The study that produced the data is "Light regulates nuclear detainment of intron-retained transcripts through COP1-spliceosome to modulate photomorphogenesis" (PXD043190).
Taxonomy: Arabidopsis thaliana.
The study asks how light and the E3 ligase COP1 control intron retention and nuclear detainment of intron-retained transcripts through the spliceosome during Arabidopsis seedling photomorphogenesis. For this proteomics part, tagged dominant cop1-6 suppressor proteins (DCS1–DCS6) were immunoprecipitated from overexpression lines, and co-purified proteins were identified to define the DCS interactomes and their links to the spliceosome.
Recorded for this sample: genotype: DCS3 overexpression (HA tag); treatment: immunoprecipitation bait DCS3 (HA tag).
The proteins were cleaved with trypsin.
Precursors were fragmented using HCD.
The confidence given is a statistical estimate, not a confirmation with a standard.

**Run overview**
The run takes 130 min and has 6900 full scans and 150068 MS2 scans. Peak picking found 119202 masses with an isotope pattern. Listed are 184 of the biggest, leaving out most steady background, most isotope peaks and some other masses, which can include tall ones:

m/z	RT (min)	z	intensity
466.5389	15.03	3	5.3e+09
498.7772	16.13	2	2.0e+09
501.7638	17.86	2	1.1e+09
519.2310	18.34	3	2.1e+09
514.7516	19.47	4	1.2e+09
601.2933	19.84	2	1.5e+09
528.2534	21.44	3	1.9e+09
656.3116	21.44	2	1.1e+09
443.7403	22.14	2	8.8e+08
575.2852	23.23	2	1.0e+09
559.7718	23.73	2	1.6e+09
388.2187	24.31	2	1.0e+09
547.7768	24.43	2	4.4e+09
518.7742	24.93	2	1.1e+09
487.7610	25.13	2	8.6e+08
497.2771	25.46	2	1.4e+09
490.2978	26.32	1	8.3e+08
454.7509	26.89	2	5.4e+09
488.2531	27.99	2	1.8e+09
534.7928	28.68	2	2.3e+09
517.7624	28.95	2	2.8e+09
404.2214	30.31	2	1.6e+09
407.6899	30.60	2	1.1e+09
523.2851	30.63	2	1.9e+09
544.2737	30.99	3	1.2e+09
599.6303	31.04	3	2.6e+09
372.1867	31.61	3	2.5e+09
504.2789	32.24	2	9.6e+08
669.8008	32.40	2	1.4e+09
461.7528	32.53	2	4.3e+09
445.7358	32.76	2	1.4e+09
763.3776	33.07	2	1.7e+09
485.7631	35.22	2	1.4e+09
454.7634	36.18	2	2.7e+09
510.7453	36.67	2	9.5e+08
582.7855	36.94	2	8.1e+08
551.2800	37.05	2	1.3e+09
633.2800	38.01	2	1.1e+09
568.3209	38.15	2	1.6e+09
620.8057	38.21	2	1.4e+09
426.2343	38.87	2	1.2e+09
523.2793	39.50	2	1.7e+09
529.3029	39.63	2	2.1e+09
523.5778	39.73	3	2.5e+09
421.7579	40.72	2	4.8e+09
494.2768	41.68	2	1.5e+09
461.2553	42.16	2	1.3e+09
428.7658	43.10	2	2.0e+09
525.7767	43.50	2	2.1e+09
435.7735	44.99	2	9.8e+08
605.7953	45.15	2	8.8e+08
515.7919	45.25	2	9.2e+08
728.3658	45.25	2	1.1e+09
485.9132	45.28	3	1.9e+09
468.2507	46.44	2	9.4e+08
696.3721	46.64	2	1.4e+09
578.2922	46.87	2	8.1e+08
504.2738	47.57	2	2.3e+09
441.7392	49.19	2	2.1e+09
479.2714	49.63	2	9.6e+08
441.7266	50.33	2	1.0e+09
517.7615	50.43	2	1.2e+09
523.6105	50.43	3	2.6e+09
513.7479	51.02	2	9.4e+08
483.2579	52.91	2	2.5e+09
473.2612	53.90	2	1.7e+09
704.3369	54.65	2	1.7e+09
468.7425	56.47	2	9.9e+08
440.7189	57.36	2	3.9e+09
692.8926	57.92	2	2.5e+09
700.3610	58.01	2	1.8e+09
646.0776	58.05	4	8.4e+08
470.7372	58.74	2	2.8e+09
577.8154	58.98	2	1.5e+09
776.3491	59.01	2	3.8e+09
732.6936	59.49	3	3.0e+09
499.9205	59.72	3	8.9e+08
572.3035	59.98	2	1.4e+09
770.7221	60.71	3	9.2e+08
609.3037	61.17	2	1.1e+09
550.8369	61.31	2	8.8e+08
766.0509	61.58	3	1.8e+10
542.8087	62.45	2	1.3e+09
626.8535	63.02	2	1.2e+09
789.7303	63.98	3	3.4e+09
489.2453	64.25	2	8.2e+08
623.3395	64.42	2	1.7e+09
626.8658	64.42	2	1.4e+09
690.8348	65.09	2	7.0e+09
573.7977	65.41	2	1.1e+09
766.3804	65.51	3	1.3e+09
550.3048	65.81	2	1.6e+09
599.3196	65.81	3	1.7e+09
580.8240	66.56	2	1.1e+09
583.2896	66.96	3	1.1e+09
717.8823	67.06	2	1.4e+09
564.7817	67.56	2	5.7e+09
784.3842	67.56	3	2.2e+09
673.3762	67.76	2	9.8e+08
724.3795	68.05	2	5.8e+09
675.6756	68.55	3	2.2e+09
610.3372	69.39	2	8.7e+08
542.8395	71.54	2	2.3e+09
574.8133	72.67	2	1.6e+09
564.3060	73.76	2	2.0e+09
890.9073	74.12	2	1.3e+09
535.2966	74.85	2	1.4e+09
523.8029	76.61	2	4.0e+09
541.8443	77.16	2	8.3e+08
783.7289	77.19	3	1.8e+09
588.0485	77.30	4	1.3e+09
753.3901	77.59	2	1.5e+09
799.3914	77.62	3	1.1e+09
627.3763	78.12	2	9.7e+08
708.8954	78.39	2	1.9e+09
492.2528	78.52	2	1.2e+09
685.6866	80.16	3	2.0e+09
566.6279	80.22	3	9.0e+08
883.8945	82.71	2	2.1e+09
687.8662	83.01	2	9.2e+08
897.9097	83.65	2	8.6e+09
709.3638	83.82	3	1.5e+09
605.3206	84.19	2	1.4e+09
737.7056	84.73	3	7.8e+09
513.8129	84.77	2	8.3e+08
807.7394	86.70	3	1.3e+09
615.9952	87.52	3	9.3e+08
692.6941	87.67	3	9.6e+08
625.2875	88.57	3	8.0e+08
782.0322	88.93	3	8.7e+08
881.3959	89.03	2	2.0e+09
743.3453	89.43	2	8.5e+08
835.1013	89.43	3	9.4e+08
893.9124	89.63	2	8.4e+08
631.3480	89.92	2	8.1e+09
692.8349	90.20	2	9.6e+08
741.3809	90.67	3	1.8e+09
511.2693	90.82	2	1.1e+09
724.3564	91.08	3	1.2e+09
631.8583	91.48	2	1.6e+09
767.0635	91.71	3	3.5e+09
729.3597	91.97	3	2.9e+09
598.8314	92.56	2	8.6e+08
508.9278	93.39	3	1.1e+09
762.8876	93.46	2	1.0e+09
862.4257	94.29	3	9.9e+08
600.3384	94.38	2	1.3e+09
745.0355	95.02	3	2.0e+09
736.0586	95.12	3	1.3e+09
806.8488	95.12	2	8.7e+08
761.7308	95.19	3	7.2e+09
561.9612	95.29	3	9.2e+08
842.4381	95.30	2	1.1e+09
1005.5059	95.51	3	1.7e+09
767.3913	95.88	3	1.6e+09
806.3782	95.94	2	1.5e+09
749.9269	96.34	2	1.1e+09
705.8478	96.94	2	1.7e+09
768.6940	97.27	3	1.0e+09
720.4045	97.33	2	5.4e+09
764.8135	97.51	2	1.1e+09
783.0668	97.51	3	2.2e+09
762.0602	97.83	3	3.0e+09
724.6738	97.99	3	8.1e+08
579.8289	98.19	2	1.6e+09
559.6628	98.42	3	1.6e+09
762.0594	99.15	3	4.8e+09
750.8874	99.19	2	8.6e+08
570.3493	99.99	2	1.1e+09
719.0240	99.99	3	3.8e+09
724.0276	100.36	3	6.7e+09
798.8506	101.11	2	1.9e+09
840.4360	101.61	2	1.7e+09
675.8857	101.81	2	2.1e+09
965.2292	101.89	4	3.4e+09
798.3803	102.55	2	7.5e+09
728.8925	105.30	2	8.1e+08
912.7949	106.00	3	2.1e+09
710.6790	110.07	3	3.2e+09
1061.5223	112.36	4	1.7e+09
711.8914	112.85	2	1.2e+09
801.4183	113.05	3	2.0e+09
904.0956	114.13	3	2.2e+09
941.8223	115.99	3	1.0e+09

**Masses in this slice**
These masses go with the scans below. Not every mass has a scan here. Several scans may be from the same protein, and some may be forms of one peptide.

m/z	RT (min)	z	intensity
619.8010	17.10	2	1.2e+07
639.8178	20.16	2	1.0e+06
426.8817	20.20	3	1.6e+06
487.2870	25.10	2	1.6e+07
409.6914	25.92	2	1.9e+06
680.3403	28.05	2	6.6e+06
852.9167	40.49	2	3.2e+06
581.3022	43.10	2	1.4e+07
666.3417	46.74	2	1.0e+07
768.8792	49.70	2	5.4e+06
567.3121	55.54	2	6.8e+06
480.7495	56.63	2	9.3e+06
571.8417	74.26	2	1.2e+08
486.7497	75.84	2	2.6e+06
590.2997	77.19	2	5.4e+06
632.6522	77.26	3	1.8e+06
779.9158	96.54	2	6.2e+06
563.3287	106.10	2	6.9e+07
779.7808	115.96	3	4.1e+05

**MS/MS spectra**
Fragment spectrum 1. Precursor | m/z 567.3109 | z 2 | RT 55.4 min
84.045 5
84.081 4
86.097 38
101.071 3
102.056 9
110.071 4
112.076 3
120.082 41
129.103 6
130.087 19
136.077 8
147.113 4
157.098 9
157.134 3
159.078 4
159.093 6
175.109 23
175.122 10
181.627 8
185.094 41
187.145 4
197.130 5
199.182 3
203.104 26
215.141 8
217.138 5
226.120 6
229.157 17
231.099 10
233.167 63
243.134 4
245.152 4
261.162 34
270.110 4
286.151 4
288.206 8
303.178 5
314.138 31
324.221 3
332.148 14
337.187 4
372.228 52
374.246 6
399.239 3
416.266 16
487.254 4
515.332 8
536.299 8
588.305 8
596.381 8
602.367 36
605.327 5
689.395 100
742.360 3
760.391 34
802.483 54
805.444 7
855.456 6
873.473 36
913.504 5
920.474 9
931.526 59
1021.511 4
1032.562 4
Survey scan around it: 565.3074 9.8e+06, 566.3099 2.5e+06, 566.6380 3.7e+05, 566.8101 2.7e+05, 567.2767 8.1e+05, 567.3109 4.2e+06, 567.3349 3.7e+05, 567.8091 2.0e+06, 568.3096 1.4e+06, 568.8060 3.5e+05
Assignments:
imm. E-H2O	84.05
imm. L/I	86.10
imm. Q	101.07
imm. E	102.06
a2+	175.11
y1+	175.12
b2-H2O+	185.09
b2+	203.10
int EL-CO	215.14
int TE	231.10
int EL	243.13
y2-NH3+	286.15
y2+	303.18
b3-H2O+	314.14
b3+	332.15
y3-NH3+	399.24
y3+	416.27
y4+	515.33
y5+	602.37
y6+	689.40
y7+	802.48
y8-H2O+	913.50
y8+	931.53
y9+	1032.56
Possible sequences: {"TTELSSVLQR": "confident, 99%"}
Protein: Filament-like plant protein 7 (FPP7, Q9SLN1)

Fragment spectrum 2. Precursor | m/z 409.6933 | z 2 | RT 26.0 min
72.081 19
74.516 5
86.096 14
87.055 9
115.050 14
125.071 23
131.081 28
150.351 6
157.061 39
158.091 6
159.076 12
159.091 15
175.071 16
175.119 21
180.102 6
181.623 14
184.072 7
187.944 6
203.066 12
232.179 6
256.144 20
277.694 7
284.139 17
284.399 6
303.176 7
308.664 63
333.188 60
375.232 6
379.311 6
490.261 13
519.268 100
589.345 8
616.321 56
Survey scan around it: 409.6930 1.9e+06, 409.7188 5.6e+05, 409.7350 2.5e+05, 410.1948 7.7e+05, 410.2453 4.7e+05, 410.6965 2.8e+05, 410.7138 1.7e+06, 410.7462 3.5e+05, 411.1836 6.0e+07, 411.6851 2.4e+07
Assignments:
int SA-CO	131.08
y1-NH3+	158.09
int SA	159.08
imm. W	159.09
a2+	175.07
y1+	175.12
b2+	203.07
int PW-CO	256.14
int PW	284.14
y5++	308.66
y3+	333.19
y4+	519.27
y5+	616.32
Possible sequences: {"SDPWSAR": "probable, 90%"}
Protein: Tobamovirus multiplication protein 2A (TOM2A, Q9C5W7)

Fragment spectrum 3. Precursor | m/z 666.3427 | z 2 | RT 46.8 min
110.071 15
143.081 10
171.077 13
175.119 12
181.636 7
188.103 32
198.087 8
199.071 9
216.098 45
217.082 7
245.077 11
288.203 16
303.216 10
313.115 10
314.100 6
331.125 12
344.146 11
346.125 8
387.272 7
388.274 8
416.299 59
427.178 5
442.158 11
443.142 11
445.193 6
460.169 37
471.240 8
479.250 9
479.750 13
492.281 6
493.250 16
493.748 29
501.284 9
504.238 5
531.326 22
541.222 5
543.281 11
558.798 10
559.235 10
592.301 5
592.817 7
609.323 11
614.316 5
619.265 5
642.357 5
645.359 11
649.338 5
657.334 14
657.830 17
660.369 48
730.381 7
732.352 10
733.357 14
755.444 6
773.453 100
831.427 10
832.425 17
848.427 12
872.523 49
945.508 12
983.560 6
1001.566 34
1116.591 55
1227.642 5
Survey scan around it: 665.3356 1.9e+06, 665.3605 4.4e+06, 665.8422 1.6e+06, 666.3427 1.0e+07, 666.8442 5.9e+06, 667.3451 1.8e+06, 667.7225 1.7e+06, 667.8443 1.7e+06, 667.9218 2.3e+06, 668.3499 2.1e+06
Assignments:
a2+	188.10
b2-H2O+	198.09
b2-NH3+	199.07
b2+	216.10
int TD	217.08
int DE	245.08
y2+	303.22
b3-H2O+	313.12
b3-NH3+	314.10
b3+	331.13
int DEV	344.15
int TDE	346.13
y3+	416.30
b4-H2O+	442.16
b4-NH3+	443.14
int TDEV	445.19
b4+	460.17
y8-H2O++	492.28
y8++	501.28
y4+	531.33
b5-H2O+	541.22
y9++	558.80
b5+	559.24
y10++	609.32
y5-H2O+	642.36
precursor-H2O++	657.33
precursor-NH3++	657.83
y5+	660.37
y6-H2O+	755.44
y6+	773.45
y7+	872.52
y8-H2O+	983.56
y8+	1001.57
y9+	1116.59
Possible sequences: {"NTDEVLEDIRK": "confident, 99%"}
Protein: Filament-like plant protein 7 (FPP7, Q9SLN1)
Likely interfering peptide: GSNQLVLDEAER/2 at m/z 665.83, with y1+ 175.12, y4+ 504.24, y5+ 619.27, y6+ 732.35, y7+ 831.43

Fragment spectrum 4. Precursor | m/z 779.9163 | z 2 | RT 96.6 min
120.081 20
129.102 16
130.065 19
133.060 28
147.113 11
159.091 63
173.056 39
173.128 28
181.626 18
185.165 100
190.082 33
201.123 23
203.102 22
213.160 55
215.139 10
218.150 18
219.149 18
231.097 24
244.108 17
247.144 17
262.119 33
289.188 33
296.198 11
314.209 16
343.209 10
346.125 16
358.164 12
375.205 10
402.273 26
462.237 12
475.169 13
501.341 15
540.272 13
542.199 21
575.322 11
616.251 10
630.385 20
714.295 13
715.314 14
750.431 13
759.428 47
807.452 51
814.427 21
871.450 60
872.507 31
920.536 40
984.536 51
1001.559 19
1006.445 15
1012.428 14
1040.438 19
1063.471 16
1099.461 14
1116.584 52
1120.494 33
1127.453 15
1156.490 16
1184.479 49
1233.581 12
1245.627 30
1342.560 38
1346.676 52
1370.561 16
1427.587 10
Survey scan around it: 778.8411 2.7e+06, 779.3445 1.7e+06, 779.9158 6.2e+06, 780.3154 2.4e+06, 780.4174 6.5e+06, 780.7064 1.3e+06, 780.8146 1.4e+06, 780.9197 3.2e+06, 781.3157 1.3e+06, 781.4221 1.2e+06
Assignments:
y1-H2O+	129.10
y1+	147.11
a2+	185.17
y2-NH3+	201.12
b2+	213.16
y2+	218.15
y3+	289.19
b3-H2O+	296.20
b3+	314.21
int TED	346.13
int DEI	358.16
y4+	402.27
int TEDE	475.17
y5+	501.34
b5-H2O+	540.27
y6+	630.39
y7+	759.43
y8+	872.51
y9-NH3+	984.54
y9+	1001.56
y10+	1116.58
y11+	1245.63
y12+	1346.68
Possible sequences: {"VLTEDEIEEVIAAK": "confident, 99%"}
Protein: Lycopene beta/epsilon cyclase protein (LCYB, Q0WVA1)

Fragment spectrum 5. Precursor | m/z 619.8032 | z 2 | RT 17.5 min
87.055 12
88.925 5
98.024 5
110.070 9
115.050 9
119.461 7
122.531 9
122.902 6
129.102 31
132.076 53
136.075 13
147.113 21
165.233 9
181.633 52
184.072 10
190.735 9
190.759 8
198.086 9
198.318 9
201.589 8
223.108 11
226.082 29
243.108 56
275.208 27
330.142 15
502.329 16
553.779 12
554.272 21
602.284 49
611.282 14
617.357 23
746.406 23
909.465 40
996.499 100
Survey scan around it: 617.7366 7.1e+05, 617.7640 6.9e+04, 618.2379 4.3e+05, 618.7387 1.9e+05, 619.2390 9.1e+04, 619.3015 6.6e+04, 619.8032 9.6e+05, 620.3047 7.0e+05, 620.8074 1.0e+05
Assignments:
a1+	87.06
y1-H2O+	129.10
imm. Y	136.08
y1+	147.11
b2-NH3+	226.08
b2+	243.11
y2+	275.21
b3+	330.14
y4+	502.33
y9-H2O++	553.78
y9-NH3++	554.27
y5+	617.36
y6+	746.41
y7+	909.47
y8+	996.50
Possible sequences: {"NQSYEDNIKK": "confident, 99%"}
Protein: Eukaryotic translation initiation factor NCBP (NCBP, Q9FK59)

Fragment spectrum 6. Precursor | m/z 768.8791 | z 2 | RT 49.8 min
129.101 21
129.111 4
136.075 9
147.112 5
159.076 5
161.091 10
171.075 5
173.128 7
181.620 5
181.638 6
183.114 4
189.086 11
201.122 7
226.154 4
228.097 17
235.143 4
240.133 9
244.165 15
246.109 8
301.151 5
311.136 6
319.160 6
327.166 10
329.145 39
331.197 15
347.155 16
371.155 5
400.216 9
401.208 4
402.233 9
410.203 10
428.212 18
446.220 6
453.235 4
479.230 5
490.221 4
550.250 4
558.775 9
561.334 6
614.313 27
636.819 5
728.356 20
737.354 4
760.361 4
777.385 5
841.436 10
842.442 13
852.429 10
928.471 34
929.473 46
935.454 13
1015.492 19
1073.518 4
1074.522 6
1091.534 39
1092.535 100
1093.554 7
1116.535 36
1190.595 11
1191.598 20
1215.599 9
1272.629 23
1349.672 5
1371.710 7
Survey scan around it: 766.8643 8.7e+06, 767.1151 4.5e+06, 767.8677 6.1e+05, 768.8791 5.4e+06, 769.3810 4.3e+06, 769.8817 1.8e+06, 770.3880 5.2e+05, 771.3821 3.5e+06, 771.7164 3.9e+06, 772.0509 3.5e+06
Assignments:
y1-H2O+	129.10
imm. Y	136.08
y1+	147.11
int GT	159.08
a2+	161.09
b2-H2O+	171.08
int TV-CO	173.13
int TV-H2O	183.11
b2+	189.09
int TV	201.12
y2-H2O+	226.15
b3-H2O+	228.10
y2+	244.17
b3+	246.11
a4+	319.16
b4-H2O+	329.15
y3+	331.20
b4+	347.16
int PDAS	371.16
y4+	402.23
b5-H2O+	428.21
b5+	446.22
y6+	614.31
y7+	728.36
precursor-NH3++	760.36
y8+	841.44
y9+	928.47
y10-H2O+	1073.52
y10+	1091.53
y11+	1190.60
Possible sequences: {"TSGTVYSLNPDASPK": "confident, 99%"}
Protein: Filament-like plant protein 7 (FPP7, Q9SLN1)

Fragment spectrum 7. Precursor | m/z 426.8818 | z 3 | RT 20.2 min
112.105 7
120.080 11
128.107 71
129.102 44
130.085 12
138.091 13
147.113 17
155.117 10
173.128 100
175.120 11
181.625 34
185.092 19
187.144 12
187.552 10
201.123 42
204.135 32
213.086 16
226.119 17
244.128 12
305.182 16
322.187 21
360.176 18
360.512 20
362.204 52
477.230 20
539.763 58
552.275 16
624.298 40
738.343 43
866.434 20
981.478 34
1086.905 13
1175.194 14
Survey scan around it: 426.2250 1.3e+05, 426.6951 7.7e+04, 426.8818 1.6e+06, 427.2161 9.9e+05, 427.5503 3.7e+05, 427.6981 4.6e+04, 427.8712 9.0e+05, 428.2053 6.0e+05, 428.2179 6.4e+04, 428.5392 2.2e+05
Assignments:
imm. F	120.08
y1-H2O+	129.10
y1-NH3+	130.09
y1+	147.11
a2+	173.13
int PD-CO	185.09
b2+	201.12
y2+	204.14
int PD	213.09
int DK	244.13
y3+	305.18
y10+++	360.18
y10+++ isotope	360.51
y4+	362.20
y5+	477.23
y10++	539.76
y6+	624.30
y7+	738.34
y8+	866.43
Possible sequences: {"VTPDKNFDGTGK": "confident, 99%"}
Protein: Membrane metalloprotease ARASP, chloroplastic (ARASP, O80885)

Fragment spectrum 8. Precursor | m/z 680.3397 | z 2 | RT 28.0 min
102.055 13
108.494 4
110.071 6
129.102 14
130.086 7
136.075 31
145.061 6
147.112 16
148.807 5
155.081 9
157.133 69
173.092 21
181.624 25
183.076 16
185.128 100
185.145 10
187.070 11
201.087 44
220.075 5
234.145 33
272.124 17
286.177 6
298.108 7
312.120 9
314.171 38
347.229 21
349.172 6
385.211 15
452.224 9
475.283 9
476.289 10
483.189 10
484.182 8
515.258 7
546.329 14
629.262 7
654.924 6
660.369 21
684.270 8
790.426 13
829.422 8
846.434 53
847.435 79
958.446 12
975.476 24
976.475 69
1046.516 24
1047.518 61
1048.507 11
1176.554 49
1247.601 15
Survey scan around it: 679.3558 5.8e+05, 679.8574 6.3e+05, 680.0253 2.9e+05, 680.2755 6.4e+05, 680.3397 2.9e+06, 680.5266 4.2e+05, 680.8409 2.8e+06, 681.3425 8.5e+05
Assignments:
imm. E	102.06
y1-H2O+	129.10
y1-NH3+	130.09
y1+	147.11
a2+	157.13
int AE-CO	173.09
int AE-H2O	183.08
b2+	185.13
int EG	187.07
int AE	201.09
y2+	234.15
int AEA	272.12
a3+	286.18
b3+	314.17
y3+	347.23
b4+	385.21
y4+	475.28
y5+	546.33
y6+	660.37
y8+	846.43
y9-NH3+	958.45
y9+	975.48
y10+	1046.52
Possible sequences: {"LAEAEGENAQLSK": "confident, 99%"}
Protein: Filament-like plant protein 7 (FPP7, Q9SLN1)

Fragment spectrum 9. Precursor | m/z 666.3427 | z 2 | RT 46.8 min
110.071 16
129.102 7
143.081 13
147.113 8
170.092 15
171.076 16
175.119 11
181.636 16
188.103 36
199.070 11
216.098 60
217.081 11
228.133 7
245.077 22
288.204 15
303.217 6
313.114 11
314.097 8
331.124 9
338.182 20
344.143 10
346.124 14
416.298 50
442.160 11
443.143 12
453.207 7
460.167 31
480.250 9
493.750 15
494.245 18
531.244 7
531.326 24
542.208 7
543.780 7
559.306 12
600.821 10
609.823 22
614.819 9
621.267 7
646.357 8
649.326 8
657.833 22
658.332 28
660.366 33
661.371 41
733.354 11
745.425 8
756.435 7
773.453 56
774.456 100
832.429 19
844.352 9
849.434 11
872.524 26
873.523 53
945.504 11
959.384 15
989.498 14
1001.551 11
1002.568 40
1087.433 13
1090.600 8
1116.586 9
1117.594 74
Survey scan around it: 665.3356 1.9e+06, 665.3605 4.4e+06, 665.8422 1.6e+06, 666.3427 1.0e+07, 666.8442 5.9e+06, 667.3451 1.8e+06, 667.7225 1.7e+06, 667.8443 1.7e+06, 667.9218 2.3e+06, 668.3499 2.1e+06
The same precursor as scan 3 and at about the same time. The peaks in common include scan 3's y2+, y3+, y4+, y5+, y6+, y7+, y8+ and y9+.
Assignments:
y1-H2O+	129.10
y1+	147.11
a2+	188.10
b2-NH3+	199.07
b2+	216.10
y2+	303.22
b3-H2O+	313.11
b3-NH3+	314.10
b3+	331.12
int DEV	344.14
int TDE	346.12
y3+	416.30
b4-H2O+	442.16
b4-NH3+	443.14
b4+	460.17
y4+	531.33
b5-NH3+	542.21
precursor-NH3++	657.83
precursor-NH3++ isotope	658.33
y5+	660.37
y6-NH3+	756.44
y6+	773.45
y7+	872.52
y8+	1001.55
y9+	1116.59
Possible sequences: {"NTDEVLEDIRK": "confident, 99%"}
Protein: Filament-like plant protein 7 (FPP7, Q9SLN1)

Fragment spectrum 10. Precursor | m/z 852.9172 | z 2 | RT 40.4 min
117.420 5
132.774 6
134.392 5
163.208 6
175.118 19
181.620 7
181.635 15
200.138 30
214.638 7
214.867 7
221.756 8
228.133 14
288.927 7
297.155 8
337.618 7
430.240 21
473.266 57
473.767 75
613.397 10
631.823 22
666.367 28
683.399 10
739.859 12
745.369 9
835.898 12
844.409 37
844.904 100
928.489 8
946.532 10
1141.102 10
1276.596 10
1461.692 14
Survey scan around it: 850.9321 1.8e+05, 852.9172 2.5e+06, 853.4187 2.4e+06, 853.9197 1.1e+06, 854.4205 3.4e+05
Assignments: none made
Possible sequences: no confident match

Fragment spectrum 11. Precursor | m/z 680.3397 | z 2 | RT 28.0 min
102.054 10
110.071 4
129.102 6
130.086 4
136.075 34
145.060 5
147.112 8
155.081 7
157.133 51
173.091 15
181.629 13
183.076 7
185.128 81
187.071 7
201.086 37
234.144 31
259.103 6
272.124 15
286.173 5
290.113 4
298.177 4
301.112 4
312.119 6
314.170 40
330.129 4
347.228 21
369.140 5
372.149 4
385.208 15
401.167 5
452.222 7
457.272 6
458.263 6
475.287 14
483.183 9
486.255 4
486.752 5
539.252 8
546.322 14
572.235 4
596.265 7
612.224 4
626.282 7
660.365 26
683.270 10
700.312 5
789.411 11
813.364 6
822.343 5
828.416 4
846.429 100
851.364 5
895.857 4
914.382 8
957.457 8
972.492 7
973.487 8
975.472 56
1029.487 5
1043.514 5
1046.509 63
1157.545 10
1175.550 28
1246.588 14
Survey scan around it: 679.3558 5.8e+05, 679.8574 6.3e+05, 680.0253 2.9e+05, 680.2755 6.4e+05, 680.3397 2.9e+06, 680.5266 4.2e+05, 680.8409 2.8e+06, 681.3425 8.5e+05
Same precursor as scan 8 and at about the same time. Shared peaks include scan 8's y2+, y3+, y4+, y5+, y6+, y8+, y9+ and y10+.
Assignments:
imm. E	102.05
y1-H2O+	129.10
y1-NH3+	130.09
y1+	147.11
a2+	157.13
int AE-CO	173.09
int AE-H2O	183.08
b2+	185.13
int EG	187.07
int AE	201.09
y2+	234.14
int AEA	272.12
a3+	286.17
int GEN	301.11
int EAE-H2O	312.12
b3+	314.17
int EAE	330.13
y3+	347.23
int GENA	372.15
b4+	385.21
int AEAE	401.17
y4-H2O+	457.27
y4-NH3+	458.26
y4+	475.29
y5+	546.32
y6+	660.37
b7+	700.31
y7+	789.41
y8-H2O+	828.42
y8+	846.43
y9-H2O+	957.46
y9+	975.47
y10-NH3+	1029.49
y10+	1046.51
y11-H2O+	1157.55
y11+	1175.55
y12+	1246.59
Possible sequences: {"LAEAEGENAQLSK": "confident, 99%"}
Protein: Filament-like plant protein 7 (FPP7, Q9SLN1)

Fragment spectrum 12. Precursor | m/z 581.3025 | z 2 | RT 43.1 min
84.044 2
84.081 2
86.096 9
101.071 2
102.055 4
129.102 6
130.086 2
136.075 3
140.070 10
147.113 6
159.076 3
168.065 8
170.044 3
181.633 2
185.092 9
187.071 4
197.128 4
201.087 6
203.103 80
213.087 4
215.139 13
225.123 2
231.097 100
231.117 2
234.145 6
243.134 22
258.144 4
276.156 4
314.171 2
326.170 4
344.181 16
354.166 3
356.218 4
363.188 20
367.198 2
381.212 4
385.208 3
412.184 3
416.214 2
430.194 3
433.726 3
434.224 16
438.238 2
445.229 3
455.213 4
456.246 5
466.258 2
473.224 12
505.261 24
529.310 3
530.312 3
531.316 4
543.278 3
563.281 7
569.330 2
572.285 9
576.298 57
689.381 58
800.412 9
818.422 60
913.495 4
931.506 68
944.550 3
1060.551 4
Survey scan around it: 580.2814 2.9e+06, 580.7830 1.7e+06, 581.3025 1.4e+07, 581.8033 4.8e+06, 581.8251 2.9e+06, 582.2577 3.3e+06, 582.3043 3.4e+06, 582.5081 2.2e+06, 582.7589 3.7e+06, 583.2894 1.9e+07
Assignments:
imm. E-H2O	84.04
imm. K-NH3	84.08
imm. L/I	86.10
imm. E	102.06
y1-H2O+	129.10
y1-NH3+	130.09
y1+	147.11
int AS	159.08
a2+	203.10
b2-H2O+	213.09
int EL-CO	215.14
int EL-H2O	225.12
b2+	231.10
int EL	243.13
y2-H2O+	258.14
y2+	276.16
int EIA	314.17
b3-H2O+	326.17
b3+	344.18
int LEI	356.22
y3+	363.19
int EIAA	385.21
y4-H2O+	416.21
y4+	434.22
a4+	445.23
b4-H2O+	455.21
y9++	466.26
b4+	473.22
y5+	505.26
y6+	576.30
y7+	689.38
y8-H2O+	800.41
y8+	818.42
y9-H2O+	913.50
y9+	931.51
y10+	1060.55
Possible sequences: {"TELEIAAASEK": "confident, 99%"}
Protein: Filament-like plant protein 7 (FPP7, Q9SLN1)

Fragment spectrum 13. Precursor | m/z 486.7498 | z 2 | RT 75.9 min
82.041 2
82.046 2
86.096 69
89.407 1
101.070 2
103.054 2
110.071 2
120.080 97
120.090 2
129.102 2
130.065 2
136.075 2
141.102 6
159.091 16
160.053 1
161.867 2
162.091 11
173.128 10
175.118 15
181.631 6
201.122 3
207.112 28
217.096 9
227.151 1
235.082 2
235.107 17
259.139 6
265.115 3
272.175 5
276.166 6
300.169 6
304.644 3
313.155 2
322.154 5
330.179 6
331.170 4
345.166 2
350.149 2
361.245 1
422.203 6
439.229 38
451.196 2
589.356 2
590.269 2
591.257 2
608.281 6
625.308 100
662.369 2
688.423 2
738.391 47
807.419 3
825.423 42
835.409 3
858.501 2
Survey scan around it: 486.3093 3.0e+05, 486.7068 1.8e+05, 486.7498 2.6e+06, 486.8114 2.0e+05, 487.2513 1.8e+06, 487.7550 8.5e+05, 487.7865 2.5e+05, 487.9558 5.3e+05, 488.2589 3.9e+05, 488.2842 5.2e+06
Assignments:
imm. L/I	86.10
imm. F	120.08
imm. Y	136.08
imm. W	159.09
int SI-CO	173.13
y1+	175.12
int SI	201.12
a2+	207.11
b2-H2O+	217.10
b2+	235.11
y2-NH3+	259.14
int YT	265.12
int IW-CO	272.18
y2+	276.17
int IW	300.17
y4-NH3++	304.64
y4++	313.16
int WY-CO	322.15
b3-H2O+	330.18
int WY	350.15
y3-NH3+	422.20
y3+	439.23
int WYT	451.20
y4-NH3+	608.28
y4+	625.31
y5+	738.39
y6-H2O+	807.42
y6+	825.42
Possible sequences: {"FSIWYTR": "confident, 99%"}
Protein: Eukaryotic translation initiation factor NCBP (NCBP, Q9FK59)

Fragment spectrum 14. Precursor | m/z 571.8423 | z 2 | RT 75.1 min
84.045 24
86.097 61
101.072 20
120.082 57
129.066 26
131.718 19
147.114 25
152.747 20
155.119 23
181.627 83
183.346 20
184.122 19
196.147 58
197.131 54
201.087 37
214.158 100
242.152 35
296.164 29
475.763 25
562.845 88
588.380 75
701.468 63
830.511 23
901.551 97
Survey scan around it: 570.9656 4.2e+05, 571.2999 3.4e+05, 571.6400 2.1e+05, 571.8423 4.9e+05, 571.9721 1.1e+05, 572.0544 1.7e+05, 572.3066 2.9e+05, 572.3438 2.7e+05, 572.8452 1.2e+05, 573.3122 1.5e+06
Assignments:
imm. E-H2O	84.05
imm. L/I	86.10
a1+	101.07
y1+	147.11
a2+	214.16
b2+	242.15
b3-NH3+	296.16
precursor-H2O++	562.85
y5+	588.38
y6+	701.47
y7+	830.51
y8+	901.55
Possible sequences: {"QLAELAKELK": "confident, 99%"}
Protein: Cystine lyase CORI3 (CORI3, Q9SUR6)

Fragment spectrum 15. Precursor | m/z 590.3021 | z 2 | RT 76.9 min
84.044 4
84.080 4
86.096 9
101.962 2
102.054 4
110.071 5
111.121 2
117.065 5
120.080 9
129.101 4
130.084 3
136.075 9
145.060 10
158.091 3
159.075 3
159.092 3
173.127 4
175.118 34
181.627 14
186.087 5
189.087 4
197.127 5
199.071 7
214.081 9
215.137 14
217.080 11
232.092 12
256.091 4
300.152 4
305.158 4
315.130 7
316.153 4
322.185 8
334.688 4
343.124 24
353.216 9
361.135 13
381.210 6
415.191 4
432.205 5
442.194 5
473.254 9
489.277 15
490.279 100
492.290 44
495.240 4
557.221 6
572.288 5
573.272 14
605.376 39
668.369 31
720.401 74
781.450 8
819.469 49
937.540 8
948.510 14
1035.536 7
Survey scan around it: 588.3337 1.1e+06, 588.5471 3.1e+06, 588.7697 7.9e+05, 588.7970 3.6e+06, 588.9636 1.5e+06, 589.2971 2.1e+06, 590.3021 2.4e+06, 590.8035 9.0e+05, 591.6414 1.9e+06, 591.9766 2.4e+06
Assignments:
imm. E-H2O	84.04
imm. L/I	86.10
imm. E	102.05
a2+	117.07
imm. F	120.08
b2+	145.06
y1-NH3+	158.09
y1+	175.12
int SE-CO	189.09
int SE-H2O	199.07
b3-H2O+	214.08
int SE	217.08
b3+	232.09
y2-NH3+	305.16
y2+	322.19
b4-H2O+	343.12
b4+	361.14
b5-H2O+	442.19
y4+	492.29
b6-H2O+	557.22
y5+	605.38
y6+	720.40
y7+	819.47
y8+	948.51
y9+	1035.54
Possible sequences: {"SGSEVDIGIFR": "confident, 99%"}
Protein: Filament-like plant protein 7 (FPP7, Q9SLN1)

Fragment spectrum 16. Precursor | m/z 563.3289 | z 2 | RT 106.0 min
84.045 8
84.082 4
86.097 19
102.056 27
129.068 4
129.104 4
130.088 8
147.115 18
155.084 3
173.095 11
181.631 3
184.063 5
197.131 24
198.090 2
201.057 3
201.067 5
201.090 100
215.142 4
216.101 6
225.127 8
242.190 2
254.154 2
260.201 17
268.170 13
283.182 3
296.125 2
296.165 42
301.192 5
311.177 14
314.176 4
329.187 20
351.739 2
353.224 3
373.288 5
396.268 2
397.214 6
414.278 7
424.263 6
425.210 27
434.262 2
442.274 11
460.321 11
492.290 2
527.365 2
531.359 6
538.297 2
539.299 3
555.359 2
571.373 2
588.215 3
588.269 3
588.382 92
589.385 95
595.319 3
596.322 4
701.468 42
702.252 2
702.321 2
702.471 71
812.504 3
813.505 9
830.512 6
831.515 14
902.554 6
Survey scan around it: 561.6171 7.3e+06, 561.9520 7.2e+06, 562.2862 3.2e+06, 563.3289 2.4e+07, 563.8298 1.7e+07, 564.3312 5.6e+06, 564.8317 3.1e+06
Relative to scan 14, this peptide measures about 17.03 Da lighter. Shared peaks include scan 14's y1+, y5+, y6+ and y7+. Shifted by that mass: scan 14's b2+ to 225.13.
Assignments:
a1+	84.05
imm. K-NH3	84.08
imm. L/I	86.10
imm. E	102.06
y1-H2O+	129.10
y1-NH3+	130.09
y1+	147.12
int AE-CO	173.10
a2+	197.13
int AE	201.09
b2+	225.13
y2-H2O+	242.19
y2+	260.20
a3+	268.17
b3+	296.17
int AKE-H2O	311.18
int LAE	314.18
int AKE	329.19
a4+	397.21
b4+	425.21
y8-H2O++	442.27
b5+	538.30
y5+	588.38
y6+	701.47
y7-H2O+	812.50
y7+	830.51
Possible sequences: {"[Gln->pyro-Glu]-QLAELAKELK": "confident, 99%"}
Protein: Cystine lyase CORI3 (CORI3, Q9SUR6)

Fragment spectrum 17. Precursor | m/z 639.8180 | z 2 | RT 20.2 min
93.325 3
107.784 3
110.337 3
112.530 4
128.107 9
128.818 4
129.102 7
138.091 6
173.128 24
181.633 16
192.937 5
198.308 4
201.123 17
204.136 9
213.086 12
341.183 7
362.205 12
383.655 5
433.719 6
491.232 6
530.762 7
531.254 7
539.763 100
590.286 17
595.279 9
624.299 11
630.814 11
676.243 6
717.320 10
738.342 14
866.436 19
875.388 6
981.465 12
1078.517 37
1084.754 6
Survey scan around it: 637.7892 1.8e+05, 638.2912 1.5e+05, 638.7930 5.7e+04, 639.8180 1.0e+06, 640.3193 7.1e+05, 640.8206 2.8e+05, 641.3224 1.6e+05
Same neutral mass as scan 7, at another charge and at about the same time. The peaks in common include scan 7's b2+, y2+, y4+, y6+, y7+, y8+ and y10++.
Assignments:
y1-H2O+	129.10
a2+	173.13
b2+	201.12
y2+	204.14
int PD	213.09
int PDK	341.18
y4+	362.21
y8++	433.72
y9++	491.23
y10-H2O++	530.76
y10-NH3++	531.25
y10++	539.76
y11++	590.29
y6+	624.30
precursor-H2O++	630.81
int PDKNFD	717.32
y7+	738.34
y8+	866.44
y9+	981.47
y10+	1078.52
Possible sequences: {"VTPDKNFDGTGK": "confident, 99%"}
Protein: Membrane metalloprotease ARASP, chloroplastic (ARASP, O80885)

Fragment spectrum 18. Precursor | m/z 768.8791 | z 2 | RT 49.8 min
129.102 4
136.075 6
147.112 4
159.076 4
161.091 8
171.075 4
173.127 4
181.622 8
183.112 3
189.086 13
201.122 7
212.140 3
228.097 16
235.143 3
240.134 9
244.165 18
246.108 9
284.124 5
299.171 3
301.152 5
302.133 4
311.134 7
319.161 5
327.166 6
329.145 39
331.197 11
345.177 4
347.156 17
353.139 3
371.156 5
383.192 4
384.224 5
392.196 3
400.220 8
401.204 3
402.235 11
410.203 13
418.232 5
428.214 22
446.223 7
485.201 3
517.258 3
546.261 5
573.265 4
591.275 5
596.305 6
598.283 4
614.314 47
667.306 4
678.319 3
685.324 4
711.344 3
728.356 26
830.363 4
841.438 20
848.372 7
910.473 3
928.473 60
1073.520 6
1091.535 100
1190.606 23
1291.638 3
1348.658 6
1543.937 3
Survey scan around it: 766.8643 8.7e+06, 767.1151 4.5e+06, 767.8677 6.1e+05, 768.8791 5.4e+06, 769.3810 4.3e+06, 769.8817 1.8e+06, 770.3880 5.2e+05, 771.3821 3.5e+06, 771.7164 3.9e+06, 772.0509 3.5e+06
The same precursor as scan 6 and at about the same time. The peaks in common include scan 6's y3+, y4+, y6+, y7+, y8+, y9+, y10+ and y11+.
Assignments:
y1-H2O+	129.10
imm. Y	136.08
y1+	147.11
int GT	159.08
a2+	161.09
b2-H2O+	171.08
int TV-CO	173.13
int TV-H2O	183.11
b2+	189.09
int TV	201.12
b3-H2O+	228.10
y2+	244.17
b3+	246.11
int PDA	284.12
a4+	319.16
b4-H2O+	329.15
y3+	331.20
int SGTV	345.18
b4+	347.16
int PDAS	371.16
y4-H2O+	384.22
y4+	402.24
a5+	418.23
b5-H2O+	428.21
b5+	446.22
y5+	517.26
b6-H2O+	591.28
y6-H2O+	596.31
y6+	614.31
y7+	728.36
y8+	841.44
y9+	928.47
y10-H2O+	1073.52
y10+	1091.54
y11+	1190.61
y12+	1291.64
Possible sequences: {"TSGTVYSLNPDASPK": "confident, 99%"}
Protein: Filament-like plant protein 7 (FPP7, Q9SLN1)

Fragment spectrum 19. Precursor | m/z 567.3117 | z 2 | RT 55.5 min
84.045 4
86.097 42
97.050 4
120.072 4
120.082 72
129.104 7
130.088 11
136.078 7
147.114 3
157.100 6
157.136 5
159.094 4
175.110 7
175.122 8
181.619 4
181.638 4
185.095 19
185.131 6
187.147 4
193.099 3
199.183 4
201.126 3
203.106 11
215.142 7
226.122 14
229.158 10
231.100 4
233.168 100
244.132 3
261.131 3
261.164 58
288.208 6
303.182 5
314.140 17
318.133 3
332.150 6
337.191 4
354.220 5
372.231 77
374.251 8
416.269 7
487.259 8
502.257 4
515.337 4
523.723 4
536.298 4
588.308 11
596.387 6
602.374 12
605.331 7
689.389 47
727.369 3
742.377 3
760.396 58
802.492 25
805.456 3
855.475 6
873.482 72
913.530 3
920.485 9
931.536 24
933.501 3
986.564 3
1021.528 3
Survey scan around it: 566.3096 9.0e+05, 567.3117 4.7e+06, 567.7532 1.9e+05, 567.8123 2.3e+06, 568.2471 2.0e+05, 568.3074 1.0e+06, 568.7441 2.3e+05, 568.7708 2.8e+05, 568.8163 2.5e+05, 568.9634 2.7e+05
The same precursor as scan 1 and at about the same time. The peaks in common include that scan's b3+, y1+, y2+, y3+, y4+, y5+, y7+ and y8+.
Assignments:
imm. E-H2O	84.05
imm. L/I	86.10
a2+	175.11
y1+	175.12
b2-H2O+	185.10
b2+	203.11
y2+	303.18
b3-H2O+	314.14
b3+	332.15
y3+	416.27
y4+	515.34
y5+	602.37
y7+	802.49
y8-H2O+	913.53
y8+	931.54
Possible sequences: {"TTELSSVLQR": "confident, 99%"}
Protein: Filament-like plant protein 7 (FPP7, Q9SLN1)

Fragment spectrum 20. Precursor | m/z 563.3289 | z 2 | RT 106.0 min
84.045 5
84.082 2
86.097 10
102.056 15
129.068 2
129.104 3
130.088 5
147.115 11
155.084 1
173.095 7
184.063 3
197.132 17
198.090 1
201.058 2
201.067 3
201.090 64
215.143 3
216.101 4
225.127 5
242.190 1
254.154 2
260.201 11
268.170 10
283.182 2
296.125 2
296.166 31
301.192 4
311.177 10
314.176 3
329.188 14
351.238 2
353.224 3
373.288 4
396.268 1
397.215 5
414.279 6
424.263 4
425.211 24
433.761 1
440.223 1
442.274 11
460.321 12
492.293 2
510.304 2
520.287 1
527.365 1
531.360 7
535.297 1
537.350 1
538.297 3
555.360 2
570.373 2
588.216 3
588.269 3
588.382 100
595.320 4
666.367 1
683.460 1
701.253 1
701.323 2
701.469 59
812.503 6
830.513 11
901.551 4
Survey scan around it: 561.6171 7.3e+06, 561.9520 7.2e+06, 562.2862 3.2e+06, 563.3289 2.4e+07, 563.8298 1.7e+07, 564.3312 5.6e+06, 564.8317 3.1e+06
The same precursor as scan 16 and at about the same time. Recurring here: scan 16's b3+, b4+, b5+, y1+, y2+, y5+, y6+ and y7+.
Assignments:
a1+	84.05
imm. K-NH3	84.08
imm. L/I	86.10
imm. E	102.06
y1-H2O+	129.10
y1-NH3+	130.09
y1+	147.12
int AE-CO	173.10
a2+	197.13
int AE	201.09
b2+	225.13
y2-H2O+	242.19
y2+	260.20
a3+	268.17
b3+	296.17
int AKE-H2O	311.18
int LAE	314.18
int AKE	329.19
y6++	351.24
a4+	397.22
b4+	425.21
y8-H2O++	442.27
a5+	510.30
b5-H2O+	520.29
b5+	538.30
y5-H2O+	570.37
y5+	588.38
y6-H2O+	683.46
y6+	701.47
y7-H2O+	812.50
y7+	830.51
y8+	901.55
Possible sequences: {"[Gln->pyro-Glu]-QLAELAKELK": "confident, 99%"}
Protein: Cystine lyase CORI3 (CORI3, Q9SUR6)

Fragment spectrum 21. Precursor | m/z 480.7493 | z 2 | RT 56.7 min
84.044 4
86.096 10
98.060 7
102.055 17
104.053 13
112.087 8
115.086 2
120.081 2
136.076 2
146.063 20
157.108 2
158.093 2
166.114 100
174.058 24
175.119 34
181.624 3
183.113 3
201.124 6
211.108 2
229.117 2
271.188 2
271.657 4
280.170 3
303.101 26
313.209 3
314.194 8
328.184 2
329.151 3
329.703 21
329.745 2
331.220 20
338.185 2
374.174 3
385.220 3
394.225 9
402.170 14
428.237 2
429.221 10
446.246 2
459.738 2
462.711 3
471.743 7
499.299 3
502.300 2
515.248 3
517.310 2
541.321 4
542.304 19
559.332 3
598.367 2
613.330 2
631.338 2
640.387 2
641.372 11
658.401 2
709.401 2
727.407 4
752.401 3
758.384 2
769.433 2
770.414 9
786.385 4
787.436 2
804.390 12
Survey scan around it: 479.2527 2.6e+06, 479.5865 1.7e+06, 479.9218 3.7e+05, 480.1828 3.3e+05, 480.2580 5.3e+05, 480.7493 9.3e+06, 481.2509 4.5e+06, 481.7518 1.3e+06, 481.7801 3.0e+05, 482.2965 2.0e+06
Assignments:
imm. E-H2O	84.04
imm. L/I	86.10
imm. E	102.06
imm. M	104.05
imm. R-NH3	112.09
a1+	146.06
y1-H2O+	157.11
y1-NH3+	158.09
b1+	174.06
y1+	175.12
int EV-CO	201.12
int EV-H2O	211.11
int EV	229.12
y4-NH3++	271.66
y4++	280.17
b2+	303.10
y2-H2O+	313.21
y2-NH3+	314.19
int VLD	328.18
y5++	329.70
y2+	331.22
a3+	374.17
y6-H2O++	385.22
y6++	394.23
b3+	402.17
y3-H2O+	428.24
y3-NH3+	429.22
y3+	446.25
precursor-H2O++	471.74
b4+	515.25
y4-H2O+	541.32
y4-NH3+	542.30
y4+	559.33
y5-H2O+	640.39
y5-NH3+	641.37
y5+	658.40
a6+	758.38
y6-H2O+	769.43
y6-NH3+	770.41
b6+	786.39
y6+	787.44
Possible sequences: {"[Acetyl]-MEVLDRR": "confident, 99%"}
Protein: Eukaryotic translation initiation factor NCBP (NCBP, Q9FK59)

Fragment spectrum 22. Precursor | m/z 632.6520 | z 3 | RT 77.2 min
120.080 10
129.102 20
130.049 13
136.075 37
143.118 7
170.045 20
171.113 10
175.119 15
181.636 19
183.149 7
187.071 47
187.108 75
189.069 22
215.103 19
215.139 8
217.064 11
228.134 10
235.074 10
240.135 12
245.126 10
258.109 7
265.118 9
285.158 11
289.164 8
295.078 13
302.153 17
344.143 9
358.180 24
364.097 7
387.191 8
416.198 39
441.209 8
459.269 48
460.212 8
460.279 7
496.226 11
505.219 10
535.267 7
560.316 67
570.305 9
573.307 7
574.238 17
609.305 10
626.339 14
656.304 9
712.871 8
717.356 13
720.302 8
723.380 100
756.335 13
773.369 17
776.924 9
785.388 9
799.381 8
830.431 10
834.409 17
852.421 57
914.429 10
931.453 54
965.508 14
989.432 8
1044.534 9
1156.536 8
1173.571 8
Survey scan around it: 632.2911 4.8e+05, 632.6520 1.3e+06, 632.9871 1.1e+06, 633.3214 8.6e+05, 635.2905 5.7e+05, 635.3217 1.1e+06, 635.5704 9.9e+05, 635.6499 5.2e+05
Assignments:
imm. F	120.08
imm. Y	136.08
int GI-CO	143.12
int GI	171.11
y1+	175.12
a2+	187.11
b2+	215.10
int NL	228.13
int YT	265.12
int GIN	285.16
y2+	289.16
b3+	344.14
y4+	459.27
y5+	560.32
int PFTNL	573.31
y12++	712.87
y6+	723.38
y13++	776.92
y7-H2O+	834.41
y7+	852.42
b8-NH3+	914.43
b8+	931.45
y8+	965.51
b9+	1044.53
b10-NH3+	1156.54
b10+	1173.57
Possible sequences: {"DVEKPFTNLEYTGINR": "confident, 99%"}
Protein: Metal ion-binding protein (At3g62010, F4IX22)

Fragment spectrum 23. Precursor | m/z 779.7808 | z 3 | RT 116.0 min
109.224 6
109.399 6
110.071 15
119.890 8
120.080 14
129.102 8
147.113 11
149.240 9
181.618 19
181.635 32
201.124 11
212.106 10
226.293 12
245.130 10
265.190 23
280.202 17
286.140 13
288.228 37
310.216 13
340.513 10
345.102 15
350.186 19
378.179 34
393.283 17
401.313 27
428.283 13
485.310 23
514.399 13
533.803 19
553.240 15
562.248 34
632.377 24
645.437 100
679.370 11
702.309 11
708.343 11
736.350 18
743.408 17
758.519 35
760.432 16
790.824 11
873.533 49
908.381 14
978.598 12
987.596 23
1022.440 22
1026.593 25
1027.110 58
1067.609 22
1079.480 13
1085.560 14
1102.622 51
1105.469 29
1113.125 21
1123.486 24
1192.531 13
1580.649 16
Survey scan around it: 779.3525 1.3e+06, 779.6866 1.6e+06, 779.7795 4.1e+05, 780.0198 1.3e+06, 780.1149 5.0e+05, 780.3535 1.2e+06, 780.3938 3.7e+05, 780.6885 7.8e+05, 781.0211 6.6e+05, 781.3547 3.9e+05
Assignments:
imm. F	120.08
y1-H2O+	129.10
y1+	147.11
y2-NH3+	201.12
b3+	286.14
y4+	428.28
y5+	485.31
y6+	632.38
y7-NH3+	743.41
y7+	760.43
y8+	873.53
y18++	1026.59
Possible sequences: {"LGDPVLRPFLQDIIQFGPLAK": "probable, 90%"}
Protein: Lycopene beta/epsilon cyclase protein (LCYB, Q0WVA1)

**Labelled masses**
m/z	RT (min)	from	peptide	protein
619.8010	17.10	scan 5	NQSYEDNIKK	NCBP
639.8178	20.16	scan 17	VTPDKNFDGTGK	ARASP
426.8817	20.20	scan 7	VTPDKNFDGTGK	ARASP
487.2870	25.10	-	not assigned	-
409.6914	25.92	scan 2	SDPWSAR	TOM2A
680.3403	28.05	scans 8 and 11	LAEAEGENAQLSK	FPP7
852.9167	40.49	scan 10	not assigned	-
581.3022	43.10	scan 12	TELEIAAASEK	FPP7
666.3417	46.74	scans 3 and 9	NTDEVLEDIRK	FPP7
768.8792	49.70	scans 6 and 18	TSGTVYSLNPDASPK	FPP7
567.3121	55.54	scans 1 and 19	TTELSSVLQR	FPP7
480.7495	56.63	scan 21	[Acetyl]-MEVLDRR	NCBP
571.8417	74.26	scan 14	QLAELAKELK	CORI3
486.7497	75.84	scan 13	FSIWYTR	NCBP
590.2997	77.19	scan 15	SGSEVDIGIFR	FPP7
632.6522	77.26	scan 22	DVEKPFTNLEYTGINR	Metal ion-binding protein (F4IX22)
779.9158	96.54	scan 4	VLTEDEIEEVIAAK	LCYB
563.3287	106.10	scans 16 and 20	[Gln->pyro-Glu]-QLAELAKELK	CORI3
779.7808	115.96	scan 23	LGDPVLRPFLQDIIQFGPLAK	LCYB

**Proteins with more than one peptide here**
- Scans 1, 3, 6, 8, 9, 11, 12, 15, 18 and 19: 6 peptides of Filament-like plant protein 7 (FPP7, Q9SLN1). These scans cover residues 145-157, 463-477, 506-516, 590-599, 656-666 and 729-739 of its 898 residues.
- Scans 4 and 23: 2 peptides of Lycopene beta/epsilon cyclase protein (LCYB, Q0WVA1). These scans cover residues 166-179 and 484-504 of its 585 residues.
- Scans 5, 13 and 21: 3 peptides of Eukaryotic translation initiation factor NCBP (NCBP, Q9FK59). These scans cover residues 1-7, 49-55 and 62-71 of its 221 residues.